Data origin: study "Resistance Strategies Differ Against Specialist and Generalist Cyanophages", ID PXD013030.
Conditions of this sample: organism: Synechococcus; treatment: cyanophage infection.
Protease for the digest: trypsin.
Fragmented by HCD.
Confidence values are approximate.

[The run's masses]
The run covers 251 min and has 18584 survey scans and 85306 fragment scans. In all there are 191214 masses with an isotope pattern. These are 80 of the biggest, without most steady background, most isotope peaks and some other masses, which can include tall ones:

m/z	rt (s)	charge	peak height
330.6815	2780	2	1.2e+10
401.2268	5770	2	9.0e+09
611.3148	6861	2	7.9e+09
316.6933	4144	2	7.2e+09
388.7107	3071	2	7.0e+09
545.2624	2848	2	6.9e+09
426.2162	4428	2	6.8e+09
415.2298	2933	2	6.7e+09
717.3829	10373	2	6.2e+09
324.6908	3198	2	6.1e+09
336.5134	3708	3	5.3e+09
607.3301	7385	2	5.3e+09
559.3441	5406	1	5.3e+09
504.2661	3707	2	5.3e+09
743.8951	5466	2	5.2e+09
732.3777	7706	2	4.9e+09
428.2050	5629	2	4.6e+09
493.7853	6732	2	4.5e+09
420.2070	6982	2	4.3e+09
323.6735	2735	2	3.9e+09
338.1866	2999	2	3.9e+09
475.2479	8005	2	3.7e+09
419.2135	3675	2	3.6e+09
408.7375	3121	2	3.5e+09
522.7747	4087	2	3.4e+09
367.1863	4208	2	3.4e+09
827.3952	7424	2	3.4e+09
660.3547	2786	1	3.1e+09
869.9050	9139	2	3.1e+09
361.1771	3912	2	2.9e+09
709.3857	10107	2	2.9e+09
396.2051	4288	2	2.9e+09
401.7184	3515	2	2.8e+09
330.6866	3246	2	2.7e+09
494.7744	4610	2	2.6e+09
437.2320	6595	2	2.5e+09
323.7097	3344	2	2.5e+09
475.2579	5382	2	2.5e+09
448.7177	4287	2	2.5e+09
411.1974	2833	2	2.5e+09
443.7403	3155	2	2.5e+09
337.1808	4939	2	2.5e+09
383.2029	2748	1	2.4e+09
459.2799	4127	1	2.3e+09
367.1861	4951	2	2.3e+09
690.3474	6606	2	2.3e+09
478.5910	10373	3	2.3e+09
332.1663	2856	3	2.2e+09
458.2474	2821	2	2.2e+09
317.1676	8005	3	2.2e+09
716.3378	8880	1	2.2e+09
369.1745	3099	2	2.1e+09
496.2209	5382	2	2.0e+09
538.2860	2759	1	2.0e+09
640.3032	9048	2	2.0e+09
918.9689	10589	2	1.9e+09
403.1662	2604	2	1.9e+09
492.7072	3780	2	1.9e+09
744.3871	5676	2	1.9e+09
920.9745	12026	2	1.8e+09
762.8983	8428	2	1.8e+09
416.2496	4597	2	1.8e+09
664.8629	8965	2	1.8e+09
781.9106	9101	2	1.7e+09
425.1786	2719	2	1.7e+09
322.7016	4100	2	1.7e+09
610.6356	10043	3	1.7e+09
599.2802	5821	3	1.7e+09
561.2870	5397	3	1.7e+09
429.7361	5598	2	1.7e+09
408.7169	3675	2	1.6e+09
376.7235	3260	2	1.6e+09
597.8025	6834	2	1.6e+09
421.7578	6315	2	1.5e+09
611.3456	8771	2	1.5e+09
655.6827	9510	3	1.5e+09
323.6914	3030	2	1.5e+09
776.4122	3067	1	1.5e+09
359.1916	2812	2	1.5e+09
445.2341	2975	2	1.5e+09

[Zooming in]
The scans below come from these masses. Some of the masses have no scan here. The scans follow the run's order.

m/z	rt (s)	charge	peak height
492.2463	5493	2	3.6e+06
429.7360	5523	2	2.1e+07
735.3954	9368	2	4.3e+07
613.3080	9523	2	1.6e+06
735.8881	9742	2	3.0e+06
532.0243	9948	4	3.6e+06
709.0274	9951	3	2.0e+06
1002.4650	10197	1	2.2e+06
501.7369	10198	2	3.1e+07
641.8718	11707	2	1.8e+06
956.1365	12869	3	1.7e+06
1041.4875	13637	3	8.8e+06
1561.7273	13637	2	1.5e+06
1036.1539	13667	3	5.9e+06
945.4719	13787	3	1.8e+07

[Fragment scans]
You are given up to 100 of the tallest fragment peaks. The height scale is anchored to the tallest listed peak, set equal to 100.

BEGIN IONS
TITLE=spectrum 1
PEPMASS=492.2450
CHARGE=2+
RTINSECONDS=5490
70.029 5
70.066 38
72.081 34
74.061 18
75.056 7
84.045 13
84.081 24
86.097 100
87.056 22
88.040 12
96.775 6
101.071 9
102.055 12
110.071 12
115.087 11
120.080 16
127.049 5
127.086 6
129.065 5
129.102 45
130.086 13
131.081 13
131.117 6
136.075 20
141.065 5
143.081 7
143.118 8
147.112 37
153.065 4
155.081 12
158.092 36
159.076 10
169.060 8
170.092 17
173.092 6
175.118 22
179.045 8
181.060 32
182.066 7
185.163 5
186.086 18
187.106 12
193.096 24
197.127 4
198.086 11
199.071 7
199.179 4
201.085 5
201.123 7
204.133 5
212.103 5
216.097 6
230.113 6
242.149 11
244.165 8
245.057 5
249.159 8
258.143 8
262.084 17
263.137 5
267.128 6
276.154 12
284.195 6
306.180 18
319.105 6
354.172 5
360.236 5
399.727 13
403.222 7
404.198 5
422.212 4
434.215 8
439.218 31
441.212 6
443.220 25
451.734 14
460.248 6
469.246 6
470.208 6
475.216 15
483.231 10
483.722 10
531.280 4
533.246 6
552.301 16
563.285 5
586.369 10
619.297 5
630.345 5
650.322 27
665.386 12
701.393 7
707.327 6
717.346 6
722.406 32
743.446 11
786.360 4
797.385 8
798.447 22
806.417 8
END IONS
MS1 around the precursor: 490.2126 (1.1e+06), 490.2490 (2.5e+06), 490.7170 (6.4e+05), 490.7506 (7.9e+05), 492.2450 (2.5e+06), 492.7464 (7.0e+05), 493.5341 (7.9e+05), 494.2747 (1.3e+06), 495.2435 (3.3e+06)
Sequence: NM[Oxidation]GLIYEK - 0.99
Identified fragments: 84.05 [immonium E-H2O], 84.08 [immonium K-NH3], 86.10 [immonium L/I], 87.06 [a1], 102.06 [immonium E], 129.10 [y1-H2O], 130.09 [y1-NH3], 136.08 [immonium Y], 147.11 [y1], 198.09 [b2-CH4SO], 245.06 [b2-NH3], 258.14 [y2-H2O], 262.08 [b2], 276.15 [y2], 284.20 [int GLI], 319.11 [b3], 439.22 [y3], 460.25 [precursor-CH4SO 2+], 552.30 [y4], 665.39 [y5], 722.41 [y6]

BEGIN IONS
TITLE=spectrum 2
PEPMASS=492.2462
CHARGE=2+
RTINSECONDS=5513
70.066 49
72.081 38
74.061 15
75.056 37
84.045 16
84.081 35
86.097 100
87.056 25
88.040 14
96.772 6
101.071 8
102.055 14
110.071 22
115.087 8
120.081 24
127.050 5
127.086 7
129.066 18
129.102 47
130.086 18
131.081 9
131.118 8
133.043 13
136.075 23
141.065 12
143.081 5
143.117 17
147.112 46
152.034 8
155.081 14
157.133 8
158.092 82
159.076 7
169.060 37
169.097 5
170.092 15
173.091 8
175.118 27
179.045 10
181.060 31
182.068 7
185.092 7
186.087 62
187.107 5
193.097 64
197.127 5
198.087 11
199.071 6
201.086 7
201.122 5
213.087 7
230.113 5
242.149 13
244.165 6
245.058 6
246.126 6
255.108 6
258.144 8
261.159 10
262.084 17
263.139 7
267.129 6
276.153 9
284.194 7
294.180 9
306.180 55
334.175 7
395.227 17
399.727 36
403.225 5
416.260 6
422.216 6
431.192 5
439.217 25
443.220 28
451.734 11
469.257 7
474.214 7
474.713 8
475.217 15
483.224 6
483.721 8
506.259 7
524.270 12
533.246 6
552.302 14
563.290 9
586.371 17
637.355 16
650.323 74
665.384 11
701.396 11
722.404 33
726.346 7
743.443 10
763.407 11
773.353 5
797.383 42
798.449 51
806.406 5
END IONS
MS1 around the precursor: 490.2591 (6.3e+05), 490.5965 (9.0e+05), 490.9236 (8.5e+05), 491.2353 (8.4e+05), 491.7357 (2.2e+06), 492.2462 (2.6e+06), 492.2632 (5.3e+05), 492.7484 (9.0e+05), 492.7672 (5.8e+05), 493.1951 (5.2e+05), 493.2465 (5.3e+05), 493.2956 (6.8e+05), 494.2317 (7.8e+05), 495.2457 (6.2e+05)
Same precursor as scan 1 and at about the same time. Shared peaks include that scan's b2, y1, y2, y3, y4, y5 and y6.
Sequence: NM[Oxidation]GLIYEK - 0.99
Identified fragments: 84.05 [immonium E-H2O], 84.08 [immonium K-NH3], 86.10 [immonium L/I], 87.06 [a1], 102.06 [immonium E], 129.10 [y1-H2O], 130.09 [y1-NH3], 136.08 [immonium Y], 147.11 [y1], 198.09 [b2-CH4SO], 245.06 [b2-NH3], 255.11 [b3-CH4SO], 258.14 [y2-H2O], 262.08 [b2], 276.15 [y2], 439.22 [y3], 552.30 [y4], 665.38 [y5], 722.40 [y6]

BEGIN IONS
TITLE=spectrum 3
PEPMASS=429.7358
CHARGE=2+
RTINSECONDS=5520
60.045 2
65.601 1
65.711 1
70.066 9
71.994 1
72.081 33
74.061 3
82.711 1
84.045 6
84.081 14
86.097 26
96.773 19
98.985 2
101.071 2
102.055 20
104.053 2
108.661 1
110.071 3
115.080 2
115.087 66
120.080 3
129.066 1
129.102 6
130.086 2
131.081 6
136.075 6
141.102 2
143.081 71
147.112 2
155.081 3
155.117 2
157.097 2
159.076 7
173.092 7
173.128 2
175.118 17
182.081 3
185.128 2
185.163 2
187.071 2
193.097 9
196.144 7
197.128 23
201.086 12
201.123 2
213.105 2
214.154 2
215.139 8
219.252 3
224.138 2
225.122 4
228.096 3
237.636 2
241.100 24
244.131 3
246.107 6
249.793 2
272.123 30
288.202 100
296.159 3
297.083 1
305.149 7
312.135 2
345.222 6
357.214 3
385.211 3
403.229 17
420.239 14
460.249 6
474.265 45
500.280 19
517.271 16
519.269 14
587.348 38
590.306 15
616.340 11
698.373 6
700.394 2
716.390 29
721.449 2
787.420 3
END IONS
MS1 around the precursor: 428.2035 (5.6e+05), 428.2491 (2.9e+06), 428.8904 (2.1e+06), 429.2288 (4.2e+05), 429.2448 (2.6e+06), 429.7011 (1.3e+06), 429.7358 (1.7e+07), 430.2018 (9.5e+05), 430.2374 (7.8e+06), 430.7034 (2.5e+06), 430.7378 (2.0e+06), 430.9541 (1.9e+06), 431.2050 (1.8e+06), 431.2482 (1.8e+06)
Sequence: AAEIADIR - 0.99
Identified fragments: 84.05 [immonium E-H2O], 86.10 [immonium L/I], 102.06 [immonium E], 115.09 [a2], 143.08 [b2], 159.08 [int AD-CO], 173.09 [int AE-CO], 175.12 [y1], 185.13 [int IA], 187.07 [int AD], 201.09 [int AE], 237.64 [y4 2+], 244.13 [a3], 272.12 [b3], 288.20 [y2], 357.21 [a4], 385.21 [b4], 403.23 [y3], 474.27 [y4], 587.35 [y5], 716.39 [y6], 787.42 [y7]

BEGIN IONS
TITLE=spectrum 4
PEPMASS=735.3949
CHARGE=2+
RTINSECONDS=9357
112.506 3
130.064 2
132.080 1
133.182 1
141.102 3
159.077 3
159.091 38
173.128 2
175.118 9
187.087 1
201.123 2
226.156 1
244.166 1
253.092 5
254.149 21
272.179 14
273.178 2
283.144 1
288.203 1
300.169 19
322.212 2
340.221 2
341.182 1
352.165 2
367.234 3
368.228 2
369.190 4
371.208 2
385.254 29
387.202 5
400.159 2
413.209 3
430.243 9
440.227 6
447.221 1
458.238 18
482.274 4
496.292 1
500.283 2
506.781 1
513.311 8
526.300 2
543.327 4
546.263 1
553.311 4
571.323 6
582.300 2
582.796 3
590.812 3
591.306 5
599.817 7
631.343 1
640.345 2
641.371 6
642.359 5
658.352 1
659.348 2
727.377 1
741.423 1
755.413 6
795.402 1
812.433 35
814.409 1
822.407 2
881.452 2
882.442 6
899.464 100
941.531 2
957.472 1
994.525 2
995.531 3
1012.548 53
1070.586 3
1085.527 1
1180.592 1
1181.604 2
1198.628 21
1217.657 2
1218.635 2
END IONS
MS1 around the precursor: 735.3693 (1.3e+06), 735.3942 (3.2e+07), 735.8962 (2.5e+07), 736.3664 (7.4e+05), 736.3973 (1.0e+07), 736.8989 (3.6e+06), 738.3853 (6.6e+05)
Sequence: ASIWLSGNQQPLR - 0.99
Identified fragments: 159.08 [b2], 159.09 [immonium W], 173.13 [int SI-CO], 175.12 [y1], 201.12 [int SI], 244.17 [a3], 254.15 [b3-H2O], 288.20 [y2], 300.17 [int IW], 368.23 [y3-NH3], 369.19 [int SIW-H2O], 385.25 [y3], 387.20 [int SIW], 430.24 [a4], 440.23 [b4-H2O], 458.24 [b4], 500.28 [int SIWL], 506.78 [y9 2+], 513.31 [y4], 543.33 [a5], 553.31 [b5-H2O], 571.32 [b5], 590.81 [y10-H2O 2+], 591.31 [y10-NH3 2+], 599.82 [y10 2+], 640.35 [b6-H2O], 641.37 [y5], 658.35 [b6], 755.41 [y6], 795.40 [y7-NH3], 812.43 [y7], 881.45 [y8-H2O], 882.44 [y8-NH3], 899.46 [y8], 957.47 [b9], 995.53 [y9-NH3], 1012.55 [y9], 1085.53 [b10], 1181.60 [y10-NH3], 1198.63 [y10]

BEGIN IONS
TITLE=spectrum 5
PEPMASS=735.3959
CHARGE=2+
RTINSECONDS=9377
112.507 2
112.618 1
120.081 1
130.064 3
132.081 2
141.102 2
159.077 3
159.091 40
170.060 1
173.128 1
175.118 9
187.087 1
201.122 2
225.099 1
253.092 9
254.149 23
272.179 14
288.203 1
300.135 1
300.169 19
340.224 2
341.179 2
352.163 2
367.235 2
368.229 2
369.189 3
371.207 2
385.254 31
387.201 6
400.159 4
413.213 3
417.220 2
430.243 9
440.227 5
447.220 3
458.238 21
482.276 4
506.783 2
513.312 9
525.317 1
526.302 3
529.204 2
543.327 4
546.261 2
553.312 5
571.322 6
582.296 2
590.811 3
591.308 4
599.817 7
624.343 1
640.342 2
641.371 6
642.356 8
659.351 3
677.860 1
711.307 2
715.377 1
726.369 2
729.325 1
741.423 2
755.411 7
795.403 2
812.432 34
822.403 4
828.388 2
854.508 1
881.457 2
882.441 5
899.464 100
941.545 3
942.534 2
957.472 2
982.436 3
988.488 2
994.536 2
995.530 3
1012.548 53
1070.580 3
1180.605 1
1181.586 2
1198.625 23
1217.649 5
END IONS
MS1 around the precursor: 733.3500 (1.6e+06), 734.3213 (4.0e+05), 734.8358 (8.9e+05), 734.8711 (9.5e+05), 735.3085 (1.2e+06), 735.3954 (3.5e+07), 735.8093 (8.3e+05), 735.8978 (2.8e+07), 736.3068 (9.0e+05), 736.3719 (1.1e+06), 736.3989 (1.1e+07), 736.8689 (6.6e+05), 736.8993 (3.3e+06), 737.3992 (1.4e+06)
The same precursor as scan 4 and at about the same time. Shared peaks include that scan's y5, y6, y7, y8, y9, y9 2+, y10 and y10 2+.
Sequence: ASIWLSGNQQPLR - 0.99
Identified fragments: 159.08 [b2], 159.09 [immonium W], 173.13 [int SI-CO], 175.12 [y1], 201.12 [int SI], 254.15 [b3-H2O], 288.20 [y2], 300.17 [int IW], 368.23 [y3-NH3], 369.19 [int SIW-H2O], 385.25 [y3], 387.20 [int SIW], 430.24 [a4], 440.23 [b4-H2O], 458.24 [b4], 506.78 [y9 2+], 513.31 [y4], 543.33 [a5], 553.31 [b5-H2O], 571.32 [b5], 590.81 [y10-H2O 2+], 591.31 [y10-NH3 2+], 599.82 [y10 2+], 624.34 [y5-NH3], 640.34 [b6-H2O], 641.37 [y5], 715.38 [b7], 755.41 [y6], 795.40 [y7-NH3], 812.43 [y7], 881.46 [y8-H2O], 882.44 [y8-NH3], 899.46 [y8], 957.47 [b9], 994.54 [y9-H2O], 995.53 [y9-NH3], 1012.55 [y9], 1198.63 [y10]

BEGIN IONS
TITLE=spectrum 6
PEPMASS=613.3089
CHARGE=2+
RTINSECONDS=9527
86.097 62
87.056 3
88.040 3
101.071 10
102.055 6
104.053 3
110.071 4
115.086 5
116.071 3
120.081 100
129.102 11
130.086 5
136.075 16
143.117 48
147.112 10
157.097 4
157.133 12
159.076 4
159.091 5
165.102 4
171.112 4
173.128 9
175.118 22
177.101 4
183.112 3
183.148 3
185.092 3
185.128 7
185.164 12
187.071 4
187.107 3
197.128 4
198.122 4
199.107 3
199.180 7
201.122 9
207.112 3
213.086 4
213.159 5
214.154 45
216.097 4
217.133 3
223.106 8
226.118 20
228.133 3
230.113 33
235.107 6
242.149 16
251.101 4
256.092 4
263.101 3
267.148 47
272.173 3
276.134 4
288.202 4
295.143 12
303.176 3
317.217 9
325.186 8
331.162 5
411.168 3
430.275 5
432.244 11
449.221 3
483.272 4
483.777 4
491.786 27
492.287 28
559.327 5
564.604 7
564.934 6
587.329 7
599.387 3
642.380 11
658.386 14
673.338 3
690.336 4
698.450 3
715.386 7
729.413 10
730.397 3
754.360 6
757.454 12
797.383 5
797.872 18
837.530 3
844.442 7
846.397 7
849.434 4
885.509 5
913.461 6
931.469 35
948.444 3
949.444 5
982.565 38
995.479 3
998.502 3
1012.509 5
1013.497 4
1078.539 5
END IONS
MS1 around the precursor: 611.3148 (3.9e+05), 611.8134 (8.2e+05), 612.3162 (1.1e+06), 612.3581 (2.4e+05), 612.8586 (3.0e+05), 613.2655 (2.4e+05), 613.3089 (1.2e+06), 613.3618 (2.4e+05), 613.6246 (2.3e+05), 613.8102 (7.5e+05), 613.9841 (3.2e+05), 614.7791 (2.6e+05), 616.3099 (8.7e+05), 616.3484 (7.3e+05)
Sequence: FFSDSPLDGLK - 0.98
Identified fragments: 86.10 [immonium L/I], 88.04 [immonium D], 120.08 [immonium F], 129.10 [y1-H2O], 130.09 [y1-NH3], 147.11 [y1], 267.15 [a2], 295.14 [b2], 317.22 [y3], 432.24 [y4], 642.38 [y6], 729.41 [y7], 844.44 [y8], 913.46 [y9-H2O], 931.47 [y9], 1078.54 [y10]

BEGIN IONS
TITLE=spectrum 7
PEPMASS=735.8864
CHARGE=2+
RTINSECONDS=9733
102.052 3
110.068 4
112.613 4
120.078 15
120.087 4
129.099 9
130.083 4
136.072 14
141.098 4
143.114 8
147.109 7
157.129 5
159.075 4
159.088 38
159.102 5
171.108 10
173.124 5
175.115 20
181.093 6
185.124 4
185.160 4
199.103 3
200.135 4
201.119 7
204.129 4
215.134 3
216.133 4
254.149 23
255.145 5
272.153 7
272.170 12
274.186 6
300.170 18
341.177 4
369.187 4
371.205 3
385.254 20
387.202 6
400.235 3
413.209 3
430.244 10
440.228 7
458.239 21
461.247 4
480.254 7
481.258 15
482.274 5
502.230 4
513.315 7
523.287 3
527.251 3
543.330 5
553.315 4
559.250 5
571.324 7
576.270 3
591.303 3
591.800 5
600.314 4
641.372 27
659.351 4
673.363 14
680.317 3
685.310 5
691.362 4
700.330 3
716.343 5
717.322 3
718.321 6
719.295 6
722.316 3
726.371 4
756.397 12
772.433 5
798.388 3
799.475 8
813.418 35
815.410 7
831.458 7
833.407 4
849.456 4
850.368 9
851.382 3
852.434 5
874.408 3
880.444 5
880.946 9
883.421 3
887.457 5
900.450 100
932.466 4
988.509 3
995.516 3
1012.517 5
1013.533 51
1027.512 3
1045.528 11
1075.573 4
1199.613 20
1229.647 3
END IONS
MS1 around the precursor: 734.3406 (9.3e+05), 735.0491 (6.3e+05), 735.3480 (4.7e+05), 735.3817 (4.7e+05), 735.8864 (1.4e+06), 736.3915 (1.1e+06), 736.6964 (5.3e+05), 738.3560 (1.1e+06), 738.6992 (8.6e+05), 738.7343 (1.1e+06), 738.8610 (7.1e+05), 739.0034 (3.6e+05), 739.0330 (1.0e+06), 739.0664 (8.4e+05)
Against scan 5, the neutral mass is about 0.98 Da heavier. The peaks in common include that scan's b2, b4, b5, y3, y4 and y5. Shifted by that mass: that scan's y6 to 756.40, y7 to 813.42, y8 to 900.45, y9 to 1013.53, y10 to 1199.61.
Sequence: ASIWLSGN[Deamidated]QQPLR - 0.98
Identified fragments: 159.08 [b2], 254.15 [b3-H2O], 300.17 [int IW], 385.25 [y3], 387.20 [int SIW], 430.24 [a4], 440.23 [b4-H2O], 458.24 [b4], 513.32 [y4], 543.33 [a5], 553.32 [b5-H2O], 571.32 [b5], 591.30 [y10-H2O 2+], 591.80 [y10-NH3 2+], 600.31 [y10 2+], 641.37 [y5], 691.36 [y12-H2O 2+], 756.40 [y6], 813.42 [y7], 883.42 [y8-NH3], 900.45 [y8], 995.52 [y9-H2O], 1013.53 [y9], 1199.61 [y10]

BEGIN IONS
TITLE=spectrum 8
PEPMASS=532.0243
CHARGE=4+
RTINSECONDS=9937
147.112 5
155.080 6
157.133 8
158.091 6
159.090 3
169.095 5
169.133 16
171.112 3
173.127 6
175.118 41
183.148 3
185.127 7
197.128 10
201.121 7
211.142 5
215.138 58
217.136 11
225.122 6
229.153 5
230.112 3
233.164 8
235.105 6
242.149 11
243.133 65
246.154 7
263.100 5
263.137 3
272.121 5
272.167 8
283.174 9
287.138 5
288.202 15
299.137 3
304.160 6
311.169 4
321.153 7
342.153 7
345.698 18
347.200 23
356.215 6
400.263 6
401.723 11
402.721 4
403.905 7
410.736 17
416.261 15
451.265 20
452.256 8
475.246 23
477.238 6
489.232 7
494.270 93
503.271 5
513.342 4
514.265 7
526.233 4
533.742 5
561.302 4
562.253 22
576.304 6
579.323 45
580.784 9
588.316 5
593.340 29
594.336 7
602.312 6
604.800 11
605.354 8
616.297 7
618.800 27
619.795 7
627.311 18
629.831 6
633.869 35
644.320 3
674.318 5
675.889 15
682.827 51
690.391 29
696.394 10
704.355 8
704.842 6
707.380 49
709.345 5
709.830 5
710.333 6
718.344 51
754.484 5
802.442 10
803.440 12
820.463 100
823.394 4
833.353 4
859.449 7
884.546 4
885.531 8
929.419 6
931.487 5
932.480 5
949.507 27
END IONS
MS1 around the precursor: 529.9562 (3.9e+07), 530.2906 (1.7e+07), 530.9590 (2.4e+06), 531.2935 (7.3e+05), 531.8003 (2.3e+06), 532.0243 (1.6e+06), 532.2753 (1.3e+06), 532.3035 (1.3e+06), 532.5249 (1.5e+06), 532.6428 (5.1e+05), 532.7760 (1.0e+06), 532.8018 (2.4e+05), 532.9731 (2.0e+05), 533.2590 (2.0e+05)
Sequence: FGHC[Carbamidomethyl]SLNIHGLQAPVFTAR - 0.99
Identified fragments: 158.09 [y1-NH3], 175.12 [y1], 246.15 [y2], 342.15 [b3], 345.70 [y6 2+], 347.20 [y3], 477.24 [y4-NH3], 494.27 [y4], 533.74 [b9 2+], 562.25 [b10 2+], 576.30 [y5-NH3], 593.34 [y5], 618.80 [b11 2+], 627.31 [b17 3+], 674.32 [b12-NH3 2+], 682.83 [b12 2+], 690.39 [y6], 709.35 [b13-H2O 2+], 709.83 [b13-NH3 2+], 710.33 [b13-NH3 2+ iso1], 718.34 [b13 2+], 803.44 [y15-H2O 2+], 929.42 [b8]

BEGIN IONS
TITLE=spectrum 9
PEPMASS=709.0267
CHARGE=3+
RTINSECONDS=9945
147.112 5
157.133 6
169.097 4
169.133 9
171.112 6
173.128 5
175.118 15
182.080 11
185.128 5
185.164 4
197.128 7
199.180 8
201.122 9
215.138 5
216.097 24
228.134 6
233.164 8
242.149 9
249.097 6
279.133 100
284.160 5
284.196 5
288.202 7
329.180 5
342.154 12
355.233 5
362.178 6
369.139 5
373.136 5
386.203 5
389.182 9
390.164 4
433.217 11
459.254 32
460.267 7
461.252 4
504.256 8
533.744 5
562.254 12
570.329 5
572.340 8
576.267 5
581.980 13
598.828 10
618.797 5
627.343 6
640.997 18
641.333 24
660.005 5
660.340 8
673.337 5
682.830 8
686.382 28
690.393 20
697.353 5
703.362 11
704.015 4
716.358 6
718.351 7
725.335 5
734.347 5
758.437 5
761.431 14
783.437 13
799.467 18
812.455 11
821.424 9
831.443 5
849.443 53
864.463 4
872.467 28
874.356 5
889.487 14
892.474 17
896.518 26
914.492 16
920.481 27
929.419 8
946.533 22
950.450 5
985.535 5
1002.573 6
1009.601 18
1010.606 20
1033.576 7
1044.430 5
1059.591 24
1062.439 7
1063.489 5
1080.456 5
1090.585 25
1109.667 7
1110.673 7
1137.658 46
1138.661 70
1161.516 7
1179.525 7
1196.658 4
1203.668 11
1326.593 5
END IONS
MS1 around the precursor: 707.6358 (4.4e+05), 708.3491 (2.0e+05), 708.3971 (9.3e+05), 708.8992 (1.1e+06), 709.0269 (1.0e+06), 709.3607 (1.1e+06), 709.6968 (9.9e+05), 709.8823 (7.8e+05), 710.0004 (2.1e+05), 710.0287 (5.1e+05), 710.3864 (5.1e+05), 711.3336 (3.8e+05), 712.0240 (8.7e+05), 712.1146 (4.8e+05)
The same neutral mass as scan 8, at another charge and at about the same time. Shared peaks include that scan's b8, b9 2+, b10 2+, b11 2+, b12 2+, b13 2+, y1 and y6.
Sequence: FGHC[Carbamidomethyl]SLNIHGLQAPVFTAR - 0.99
Identified fragments: 175.12 [y1], 342.15 [b3], 533.74 [b9 2+], 562.25 [b10 2+], 598.83 [y11 2+], 618.80 [b11 2+], 641.00 [y17 3+], 641.33 [y17 3+ iso1], 660.01 [y18 3+], 660.34 [y18 3+ iso1], 682.83 [b12 2+], 690.39 [y6], 703.36 [precursor-NH3 3+], 718.35 [b13 2+], 761.43 [y7], 812.46 [y15 2+], 872.47 [y8-NH3], 889.49 [y8], 892.47 [y16 2+], 929.42 [b8], 985.54 [y9-NH3], 1002.57 [y9], 1059.59 [y10], 1196.66 [y11]

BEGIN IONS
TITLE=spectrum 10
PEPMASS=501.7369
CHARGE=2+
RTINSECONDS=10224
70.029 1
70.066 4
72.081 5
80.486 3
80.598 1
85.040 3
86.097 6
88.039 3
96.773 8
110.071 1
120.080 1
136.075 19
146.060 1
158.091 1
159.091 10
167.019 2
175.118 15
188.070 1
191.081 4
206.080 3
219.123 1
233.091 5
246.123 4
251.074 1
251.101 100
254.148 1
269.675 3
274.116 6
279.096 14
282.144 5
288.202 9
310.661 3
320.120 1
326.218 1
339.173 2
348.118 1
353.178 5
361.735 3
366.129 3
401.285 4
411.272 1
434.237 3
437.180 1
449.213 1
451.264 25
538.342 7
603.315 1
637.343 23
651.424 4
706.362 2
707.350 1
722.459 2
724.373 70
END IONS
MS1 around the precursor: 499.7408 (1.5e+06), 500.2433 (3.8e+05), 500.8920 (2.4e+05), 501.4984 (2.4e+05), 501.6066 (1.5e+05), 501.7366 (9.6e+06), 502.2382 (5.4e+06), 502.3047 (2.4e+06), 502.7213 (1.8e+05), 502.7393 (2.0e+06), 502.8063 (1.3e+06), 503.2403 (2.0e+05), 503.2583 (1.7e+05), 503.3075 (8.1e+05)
Sequence: DYSWYLR - 0.99
Identified fragments: 86.10 [immonium L/I], 88.04 [a1], 136.08 [immonium Y], 158.09 [y1-NH3], 159.09 [immonium W], 175.12 [y1], 246.12 [int SW-CO], 251.10 [a2], 274.12 [int SW], 279.10 [b2], 288.20 [y2], 310.66 [y4-NH3 2+], 348.12 [b3-H2O], 366.13 [b3], 434.24 [y3-NH3], 437.18 [int YSW], 451.26 [y3], 637.34 [y4], 706.36 [y5-H2O], 707.35 [y5-NH3], 724.37 [y5]

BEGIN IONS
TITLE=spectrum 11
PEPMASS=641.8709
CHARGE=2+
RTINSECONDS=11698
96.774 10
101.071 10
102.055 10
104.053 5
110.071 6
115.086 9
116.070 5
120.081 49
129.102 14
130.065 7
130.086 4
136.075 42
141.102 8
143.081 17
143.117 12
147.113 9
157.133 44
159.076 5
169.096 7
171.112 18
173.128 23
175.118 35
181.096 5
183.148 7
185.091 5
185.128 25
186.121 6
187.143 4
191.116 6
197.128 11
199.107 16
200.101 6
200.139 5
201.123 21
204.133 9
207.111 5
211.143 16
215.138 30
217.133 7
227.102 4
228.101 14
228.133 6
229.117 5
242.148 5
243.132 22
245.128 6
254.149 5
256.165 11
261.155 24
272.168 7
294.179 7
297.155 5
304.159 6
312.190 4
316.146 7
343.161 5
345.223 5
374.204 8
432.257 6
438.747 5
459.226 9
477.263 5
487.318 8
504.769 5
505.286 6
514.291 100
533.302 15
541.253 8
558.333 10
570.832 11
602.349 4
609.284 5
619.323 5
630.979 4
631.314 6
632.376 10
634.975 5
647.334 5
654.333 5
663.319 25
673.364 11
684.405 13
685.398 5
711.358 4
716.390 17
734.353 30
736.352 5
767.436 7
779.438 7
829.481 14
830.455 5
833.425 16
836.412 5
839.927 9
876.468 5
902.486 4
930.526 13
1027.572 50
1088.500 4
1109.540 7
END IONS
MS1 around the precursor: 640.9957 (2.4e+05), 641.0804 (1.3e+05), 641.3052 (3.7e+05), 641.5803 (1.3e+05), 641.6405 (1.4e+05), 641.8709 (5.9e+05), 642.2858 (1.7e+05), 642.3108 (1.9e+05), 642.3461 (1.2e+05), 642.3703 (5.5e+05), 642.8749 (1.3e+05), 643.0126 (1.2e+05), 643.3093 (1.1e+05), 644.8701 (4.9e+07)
Sequence: AALPTIND[Carbamidomethyl]LIGK - 0.65
Identified fragments: 115.09 [a2], 129.10 [y1-H2O], 130.09 [y1-NH3], 143.08 [b2], 147.11 [y1], 186.12 [y2-H2O], 204.13 [y2], 256.17 [b3], 294.18 [int LPT-H2O], 312.19 [int LPT], 505.29 [y9-H2O 2+], 514.29 [y9 2+], 570.83 [y10 2+], 602.35 [y5], 716.39 [y6], 829.48 [y7], 836.41 [b8-NH3], 930.53 [y8], 1027.57 [y9]

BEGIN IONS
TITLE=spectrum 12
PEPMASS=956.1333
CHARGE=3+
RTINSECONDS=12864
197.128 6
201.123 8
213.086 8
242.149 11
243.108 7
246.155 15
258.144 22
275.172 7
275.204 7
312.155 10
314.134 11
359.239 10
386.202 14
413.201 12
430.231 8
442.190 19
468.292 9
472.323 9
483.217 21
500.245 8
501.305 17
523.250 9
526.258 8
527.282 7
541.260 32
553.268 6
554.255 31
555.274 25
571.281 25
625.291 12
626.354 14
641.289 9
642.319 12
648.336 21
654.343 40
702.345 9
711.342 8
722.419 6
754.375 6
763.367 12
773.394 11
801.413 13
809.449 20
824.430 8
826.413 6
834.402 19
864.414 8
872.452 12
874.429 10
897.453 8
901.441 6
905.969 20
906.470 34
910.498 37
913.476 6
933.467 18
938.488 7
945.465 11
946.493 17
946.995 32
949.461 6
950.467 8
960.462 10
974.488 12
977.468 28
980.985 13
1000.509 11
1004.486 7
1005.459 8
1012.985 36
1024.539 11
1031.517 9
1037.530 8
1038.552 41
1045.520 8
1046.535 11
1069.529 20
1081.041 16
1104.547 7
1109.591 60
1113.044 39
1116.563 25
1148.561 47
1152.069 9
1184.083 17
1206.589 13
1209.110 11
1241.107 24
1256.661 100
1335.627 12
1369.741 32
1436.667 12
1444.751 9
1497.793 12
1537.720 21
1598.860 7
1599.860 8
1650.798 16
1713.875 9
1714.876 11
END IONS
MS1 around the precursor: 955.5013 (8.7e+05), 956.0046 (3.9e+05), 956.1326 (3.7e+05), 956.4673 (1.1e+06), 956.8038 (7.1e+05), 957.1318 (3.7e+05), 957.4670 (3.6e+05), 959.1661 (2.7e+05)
Sequence: SGLQNAASIAGM[Oxidation]VLTTEC[Carbamidomethyl]IVADM[Oxidation]PEKK - 0.99
Identified fragments: 242.15 [y4-H2O 2+], 258.14 [b3], 275.20 [y2], 386.20 [b4], 483.22 [b5-NH3], 500.25 [b5], 501.31 [y4], 553.27 [b6-H2O], 554.26 [b6-NH3], 571.28 [b6], 625.29 [b7-NH3], 642.32 [b7], 648.34 [y5], 711.34 [b8-H2O], 763.37 [y6], 824.43 [b9-H2O], 834.40 [y7], 913.48 [b10], 933.47 [y8], 945.47 [y17-CH4SO 2+], 950.47 [precursor-NH3 3+], 977.47 [y17 2+], 980.99 [y18-CH4SO 2+], 1012.99 [y18 2+], 1037.53 [y19-CH4SO 2+], 1069.53 [y19 2+], 1081.04 [y20-CH4SO 2+], 1113.04 [y20 2+], 1116.56 [y21-CH4SO 2+], 1148.56 [y21 2+], 1184.08 [y22 2+], 1206.59 [y10], 1209.11 [y23-CH4SO 2+], 1241.11 [y23 2+], 1335.63 [y11], 1436.67 [y12], 1537.72 [y13], 1650.80 [y14]

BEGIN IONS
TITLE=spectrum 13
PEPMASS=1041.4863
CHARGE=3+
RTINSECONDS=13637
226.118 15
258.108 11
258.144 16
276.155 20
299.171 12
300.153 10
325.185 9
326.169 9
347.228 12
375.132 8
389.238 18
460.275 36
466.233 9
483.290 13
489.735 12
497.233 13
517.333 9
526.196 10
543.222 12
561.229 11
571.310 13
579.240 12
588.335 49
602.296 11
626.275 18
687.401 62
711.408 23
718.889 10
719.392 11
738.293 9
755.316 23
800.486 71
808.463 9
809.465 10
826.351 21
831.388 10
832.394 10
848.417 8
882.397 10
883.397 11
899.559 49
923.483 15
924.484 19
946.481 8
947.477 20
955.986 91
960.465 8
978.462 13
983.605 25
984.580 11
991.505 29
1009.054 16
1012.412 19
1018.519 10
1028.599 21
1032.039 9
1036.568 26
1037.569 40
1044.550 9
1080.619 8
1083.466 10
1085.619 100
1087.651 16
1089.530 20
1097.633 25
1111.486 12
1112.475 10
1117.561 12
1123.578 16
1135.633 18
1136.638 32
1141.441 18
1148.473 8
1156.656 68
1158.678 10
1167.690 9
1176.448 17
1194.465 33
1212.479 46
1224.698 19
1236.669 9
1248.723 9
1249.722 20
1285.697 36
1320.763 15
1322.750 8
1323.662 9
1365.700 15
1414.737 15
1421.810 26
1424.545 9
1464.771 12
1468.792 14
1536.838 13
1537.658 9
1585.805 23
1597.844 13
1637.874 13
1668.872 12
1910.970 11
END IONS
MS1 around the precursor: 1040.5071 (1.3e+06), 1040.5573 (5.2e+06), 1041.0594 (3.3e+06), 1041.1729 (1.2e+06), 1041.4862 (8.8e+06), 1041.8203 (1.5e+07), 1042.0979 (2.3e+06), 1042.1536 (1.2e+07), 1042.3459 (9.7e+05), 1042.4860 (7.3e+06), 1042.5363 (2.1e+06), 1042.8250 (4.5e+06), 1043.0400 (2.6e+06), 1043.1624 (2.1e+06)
Sequence: GM[Oxidation]STSVGDEGGFAPDLGNEEAGEVLVQAIEK - 0.99
Identified fragments: 258.11 [int EAG], 258.14 [y2-H2O], 276.16 [y2], 299.17 [int VQA], 326.17 [int PDL], 375.13 [b4-H2O], 389.24 [y3], 460.28 [y4], 497.23 [int PDLGN], 561.23 [b6-H2O], 571.31 [y5-NH3], 579.24 [b6], 588.34 [y5], 626.28 [int PDLGNE], 687.40 [y6], 800.49 [y7], 899.56 [y8], 947.48 [y18-NH3 2+], 955.99 [y18 2+], 991.51 [y19 2+], 1028.60 [y9], 1085.62 [y10], 1141.44 [b12], 1156.66 [y11], 1194.47 [b13-H2O], 1212.48 [b13], 1285.70 [y12], 1414.74 [y13], 1537.66 [b16], 1585.81 [y15], 1910.97 [y18]
Probably co-isolated: LLGEAEM[Oxidation]ALVLDYQGLSIK (2+, m/z 1040.06): 347.23 [y3], 517.33 [y5], 831.39 [b8], 923.48 [y8], 1036.57 [y9], 1135.63 [y10], 1248.72 [y11]

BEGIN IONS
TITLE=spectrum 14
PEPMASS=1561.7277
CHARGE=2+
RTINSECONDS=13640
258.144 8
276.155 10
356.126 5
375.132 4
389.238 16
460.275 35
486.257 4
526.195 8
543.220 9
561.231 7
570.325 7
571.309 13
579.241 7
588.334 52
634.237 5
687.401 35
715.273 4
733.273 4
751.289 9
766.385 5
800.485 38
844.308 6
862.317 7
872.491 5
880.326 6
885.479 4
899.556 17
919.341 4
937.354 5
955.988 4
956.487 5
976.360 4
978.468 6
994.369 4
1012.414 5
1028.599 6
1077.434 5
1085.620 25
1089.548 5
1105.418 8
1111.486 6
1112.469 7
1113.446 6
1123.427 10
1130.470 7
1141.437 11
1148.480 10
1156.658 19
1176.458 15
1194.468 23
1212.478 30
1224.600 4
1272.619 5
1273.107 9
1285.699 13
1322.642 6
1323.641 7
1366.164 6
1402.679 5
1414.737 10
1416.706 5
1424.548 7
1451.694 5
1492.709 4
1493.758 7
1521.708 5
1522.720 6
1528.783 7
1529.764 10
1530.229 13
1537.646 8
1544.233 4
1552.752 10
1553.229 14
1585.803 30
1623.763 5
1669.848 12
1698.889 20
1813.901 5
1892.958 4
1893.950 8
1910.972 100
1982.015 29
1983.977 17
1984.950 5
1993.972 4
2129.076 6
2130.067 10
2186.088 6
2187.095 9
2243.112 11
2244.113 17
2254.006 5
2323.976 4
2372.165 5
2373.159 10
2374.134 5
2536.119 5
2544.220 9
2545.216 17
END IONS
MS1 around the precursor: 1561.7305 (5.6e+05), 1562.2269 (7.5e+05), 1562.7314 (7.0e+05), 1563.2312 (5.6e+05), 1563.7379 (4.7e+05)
The same neutral mass as scan 13, at another charge and at about the same time. Shared peaks include that scan's y9, y10, y11, y12, y13, y15, y18 and y18 2+.
Sequence: GM[Oxidation]STSVGDEGGFAPDLGNEEAGEVLVQAIEK - 0.99
Identified fragments: 258.14 [y2-H2O], 276.16 [y2], 375.13 [b4-H2O], 389.24 [y3], 460.28 [y4], 561.23 [b6-H2O], 570.33 [y5-H2O], 571.31 [y5-NH3], 579.24 [b6], 588.33 [y5], 687.40 [y6], 733.27 [b8-H2O], 751.29 [b8], 800.49 [y7], 862.32 [b9-H2O], 880.33 [b9], 899.56 [y8], 919.34 [b10-H2O], 937.35 [b10], 955.99 [y18 2+], 956.49 [y18 2+ iso1], 976.36 [b11-H2O], 994.37 [b11], 1028.60 [y9], 1085.62 [y10], 1113.45 [a12], 1123.43 [b12-H2O], 1141.44 [b12], 1148.48 [b13-CH4SO], 1156.66 [y11], 1194.47 [b13-H2O], 1212.48 [b13], 1272.62 [y25 2+], 1285.70 [y12], 1414.74 [y13], 1424.55 [b15], 1528.78 [y14], 1537.65 [b16], 1553.23 [precursor-NH3 2+], 1585.80 [y15], 1698.89 [y16], 1813.90 [y17], 1892.96 [y18-H2O], 1893.95 [y18-NH3], 1910.97 [y18], 1982.02 [y19], 2129.08 [y20], 2130.07 [y20 iso1], 2186.09 [y21], 2187.10 [y21 iso1], 2243.11 [y22], 2244.11 [y22 iso1], 2372.17 [y23], 2373.16 [y23 iso1], 2544.22 [y25], 2545.22 [y25 iso1]

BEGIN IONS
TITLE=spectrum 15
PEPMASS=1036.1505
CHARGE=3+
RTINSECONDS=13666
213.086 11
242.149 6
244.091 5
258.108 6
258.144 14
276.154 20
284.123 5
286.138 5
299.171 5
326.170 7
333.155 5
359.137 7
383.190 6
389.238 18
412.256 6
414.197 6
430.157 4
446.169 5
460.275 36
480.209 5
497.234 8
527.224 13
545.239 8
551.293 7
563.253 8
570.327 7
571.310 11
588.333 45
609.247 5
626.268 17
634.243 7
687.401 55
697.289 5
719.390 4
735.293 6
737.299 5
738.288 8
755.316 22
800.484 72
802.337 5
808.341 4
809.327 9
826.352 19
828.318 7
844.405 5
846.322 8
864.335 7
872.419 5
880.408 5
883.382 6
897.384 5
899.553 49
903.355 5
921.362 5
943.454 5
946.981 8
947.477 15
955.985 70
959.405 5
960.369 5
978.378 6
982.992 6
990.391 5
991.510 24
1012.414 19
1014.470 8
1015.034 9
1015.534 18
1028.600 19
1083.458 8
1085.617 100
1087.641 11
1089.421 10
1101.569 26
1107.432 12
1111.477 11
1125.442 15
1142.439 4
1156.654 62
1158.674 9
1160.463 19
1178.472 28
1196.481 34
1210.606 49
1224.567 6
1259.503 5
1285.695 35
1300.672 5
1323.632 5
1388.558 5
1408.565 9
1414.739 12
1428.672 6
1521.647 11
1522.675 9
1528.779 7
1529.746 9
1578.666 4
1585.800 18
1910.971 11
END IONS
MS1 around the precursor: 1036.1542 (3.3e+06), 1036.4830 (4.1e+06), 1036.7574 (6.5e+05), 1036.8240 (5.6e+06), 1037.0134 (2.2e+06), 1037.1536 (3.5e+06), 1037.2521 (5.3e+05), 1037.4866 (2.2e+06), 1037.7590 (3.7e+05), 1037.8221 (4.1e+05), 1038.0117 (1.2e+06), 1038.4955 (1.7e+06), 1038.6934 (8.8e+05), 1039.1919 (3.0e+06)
Relative to scan 13, the neutral mass is about 16.01 Da lighter. The peaks in common include that scan's y10, y11, y12, y13, y15, y18, y18 2+ and y19 2+. Shifted by that mass: scan 13's b12 to 1125.44, b13 to 1196.48, b16 to 1521.65.
Sequence: GMSTSVGDEGGFAPDLGNEEAGEVLVQAIEK - 0.99
Identified fragments: 213.09 [int PD], 244.09 [int NE], 258.11 [int EAG], 258.14 [y2-H2O], 276.15 [y2], 284.12 [int APD], 286.14 [int DLG], 299.17 [int VQA], 326.17 [int PDL], 333.16 [int GGFA], 359.14 [b4-H2O], 383.19 [int PDLG], 389.24 [y3], 412.26 [int LVQA], 414.20 [int LGNE], 430.16 [int GNEE], 446.17 [b5-H2O], 460.28 [y4], 497.23 [int PDLGN], 545.24 [b6-H2O], 563.25 [b6], 570.33 [y5-H2O], 571.31 [y5-NH3], 588.33 [y5], 687.40 [y6], 735.29 [b8], 800.48 [y7], 846.32 [b9-H2O], 864.34 [b9], 899.55 [y8], 903.36 [b10-H2O], 921.36 [b10], 946.98 [y18-H2O 2+], 947.48 [y18-NH3 2+], 955.99 [y18 2+], 960.37 [b11-H2O], 978.38 [b11], 982.99 [y19-NH3 2+], 991.51 [y19 2+], 1028.60 [y9], 1085.62 [y10], 1107.43 [b12-H2O], 1125.44 [b12], 1156.65 [y11], 1178.47 [b13-H2O], 1196.48 [b13], 1285.70 [y12], 1408.57 [b15], 1414.74 [y13], 1521.65 [b16], 1528.78 [y14], 1578.67 [b17], 1585.80 [y15], 1910.97 [y18]

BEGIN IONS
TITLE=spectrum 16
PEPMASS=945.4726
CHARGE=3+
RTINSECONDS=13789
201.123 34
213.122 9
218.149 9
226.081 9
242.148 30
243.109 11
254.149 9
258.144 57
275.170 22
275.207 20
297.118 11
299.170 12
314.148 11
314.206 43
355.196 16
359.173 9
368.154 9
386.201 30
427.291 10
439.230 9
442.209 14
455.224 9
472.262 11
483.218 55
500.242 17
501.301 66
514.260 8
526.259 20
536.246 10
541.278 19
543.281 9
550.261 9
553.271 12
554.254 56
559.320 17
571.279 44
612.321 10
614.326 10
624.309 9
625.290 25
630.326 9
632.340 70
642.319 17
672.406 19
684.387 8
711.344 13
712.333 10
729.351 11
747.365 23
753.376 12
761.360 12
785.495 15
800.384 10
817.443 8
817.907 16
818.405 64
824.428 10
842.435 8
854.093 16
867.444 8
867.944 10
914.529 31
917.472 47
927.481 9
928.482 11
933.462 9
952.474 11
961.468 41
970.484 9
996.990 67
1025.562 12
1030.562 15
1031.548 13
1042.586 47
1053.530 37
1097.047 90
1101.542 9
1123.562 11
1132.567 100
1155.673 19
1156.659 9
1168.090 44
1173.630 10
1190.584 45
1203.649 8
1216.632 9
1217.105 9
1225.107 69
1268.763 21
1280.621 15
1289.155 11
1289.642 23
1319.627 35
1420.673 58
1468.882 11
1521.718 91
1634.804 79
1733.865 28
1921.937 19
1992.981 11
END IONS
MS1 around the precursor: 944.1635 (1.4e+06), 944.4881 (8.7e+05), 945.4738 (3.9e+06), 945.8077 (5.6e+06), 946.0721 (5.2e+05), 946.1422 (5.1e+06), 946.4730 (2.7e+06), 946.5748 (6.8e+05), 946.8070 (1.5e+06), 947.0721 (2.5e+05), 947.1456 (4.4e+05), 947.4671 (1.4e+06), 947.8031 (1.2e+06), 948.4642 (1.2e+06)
Compared with scan 12, this peptide measures about 31.98 Da lighter. The peaks in common include scan 12's b3, b4, b5, b6, b7, y2 and y4. Moved by the same mass, divided by the ion's charge: that scan's y17 2+ to 961.47, y18 2+ to 996.99, y19 2+ to 1053.53, y20 2+ to 1097.05, y21 2+ to 1132.57.
Sequence: SGLQNAASIAGMVLTTEC[Carbamidomethyl]IVADMPEKK - 0.99
Identified fragments: 201.12 [int SI], 242.15 [y4-H2O 2+], 243.11 [int QN], 258.14 [b3], 275.21 [y2], 299.17 [int GLQ], 314.21 [int VLT], 355.20 [int PEK], 359.17 [int AGMV], 386.20 [b4], 483.22 [b5-NH3], 500.24 [b5], 501.30 [y4], 553.27 [b6-H2O], 554.25 [b6-NH3], 571.28 [b6], 614.33 [y5-H2O], 624.31 [b7-H2O], 625.29 [b7-NH3], 632.34 [y5], 642.32 [b7], 711.34 [b8-H2O], 729.35 [b8], 747.37 [y6], 761.36 [y13 2+], 800.38 [y7-H2O], 817.91 [y14 2+], 818.41 [y7], 824.43 [b9-H2O], 842.44 [b9], 867.44 [y15 2+], 867.94 [y15 2+ iso1], 917.47 [y8], 952.47 [b11-H2O], 961.47 [y17 2+], 970.48 [b11], 996.99 [y18 2+], 1030.56 [y9], 1053.53 [y19 2+], 1097.05 [y20 2+], 1101.54 [b12], 1123.56 [y21-H2O 2+], 1132.57 [y21 2+], 1168.09 [y22 2+], 1190.58 [y10], 1225.11 [y23 2+], 1280.62 [y24-NH3 2+], 1319.63 [y11], 1420.67 [y12], 1521.72 [y13], 1634.80 [y14], 1733.87 [y15], 1921.94 [y17], 1992.98 [y18]

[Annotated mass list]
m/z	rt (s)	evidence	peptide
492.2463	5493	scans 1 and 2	NM[Oxidation]GLIYEK
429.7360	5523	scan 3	AAEIADIR
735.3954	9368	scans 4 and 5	ASIWLSGNQQPLR
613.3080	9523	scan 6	FFSDSPLDGLK
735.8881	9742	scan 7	ASIWLSGN[Deamidated]QQPLR
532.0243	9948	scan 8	FGHC[Carbamidomethyl]SLNIHGLQAPVFTAR
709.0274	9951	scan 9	FGHC[Carbamidomethyl]SLNIHGLQAPVFTAR
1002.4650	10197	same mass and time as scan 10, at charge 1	DYSWYLR
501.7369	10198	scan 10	DYSWYLR
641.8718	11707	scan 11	AALPTIND[Carbamidomethyl]LIGK (uncertain)
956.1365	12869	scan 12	SGLQNAASIAGM[Oxidation]VLTTEC[Carbamidomethyl]IVADM[Oxidation]PEKK
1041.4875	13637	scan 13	GM[Oxidation]STSVGDEGGFAPDLGNEEAGEVLVQAIEK
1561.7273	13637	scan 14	GM[Oxidation]STSVGDEGGFAPDLGNEEAGEVLVQAIEK
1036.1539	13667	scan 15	GMSTSVGDEGGFAPDLGNEEAGEVLVQAIEK
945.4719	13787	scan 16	SGLQNAASIAGMVLTTEC[Carbamidomethyl]IVADMPEKK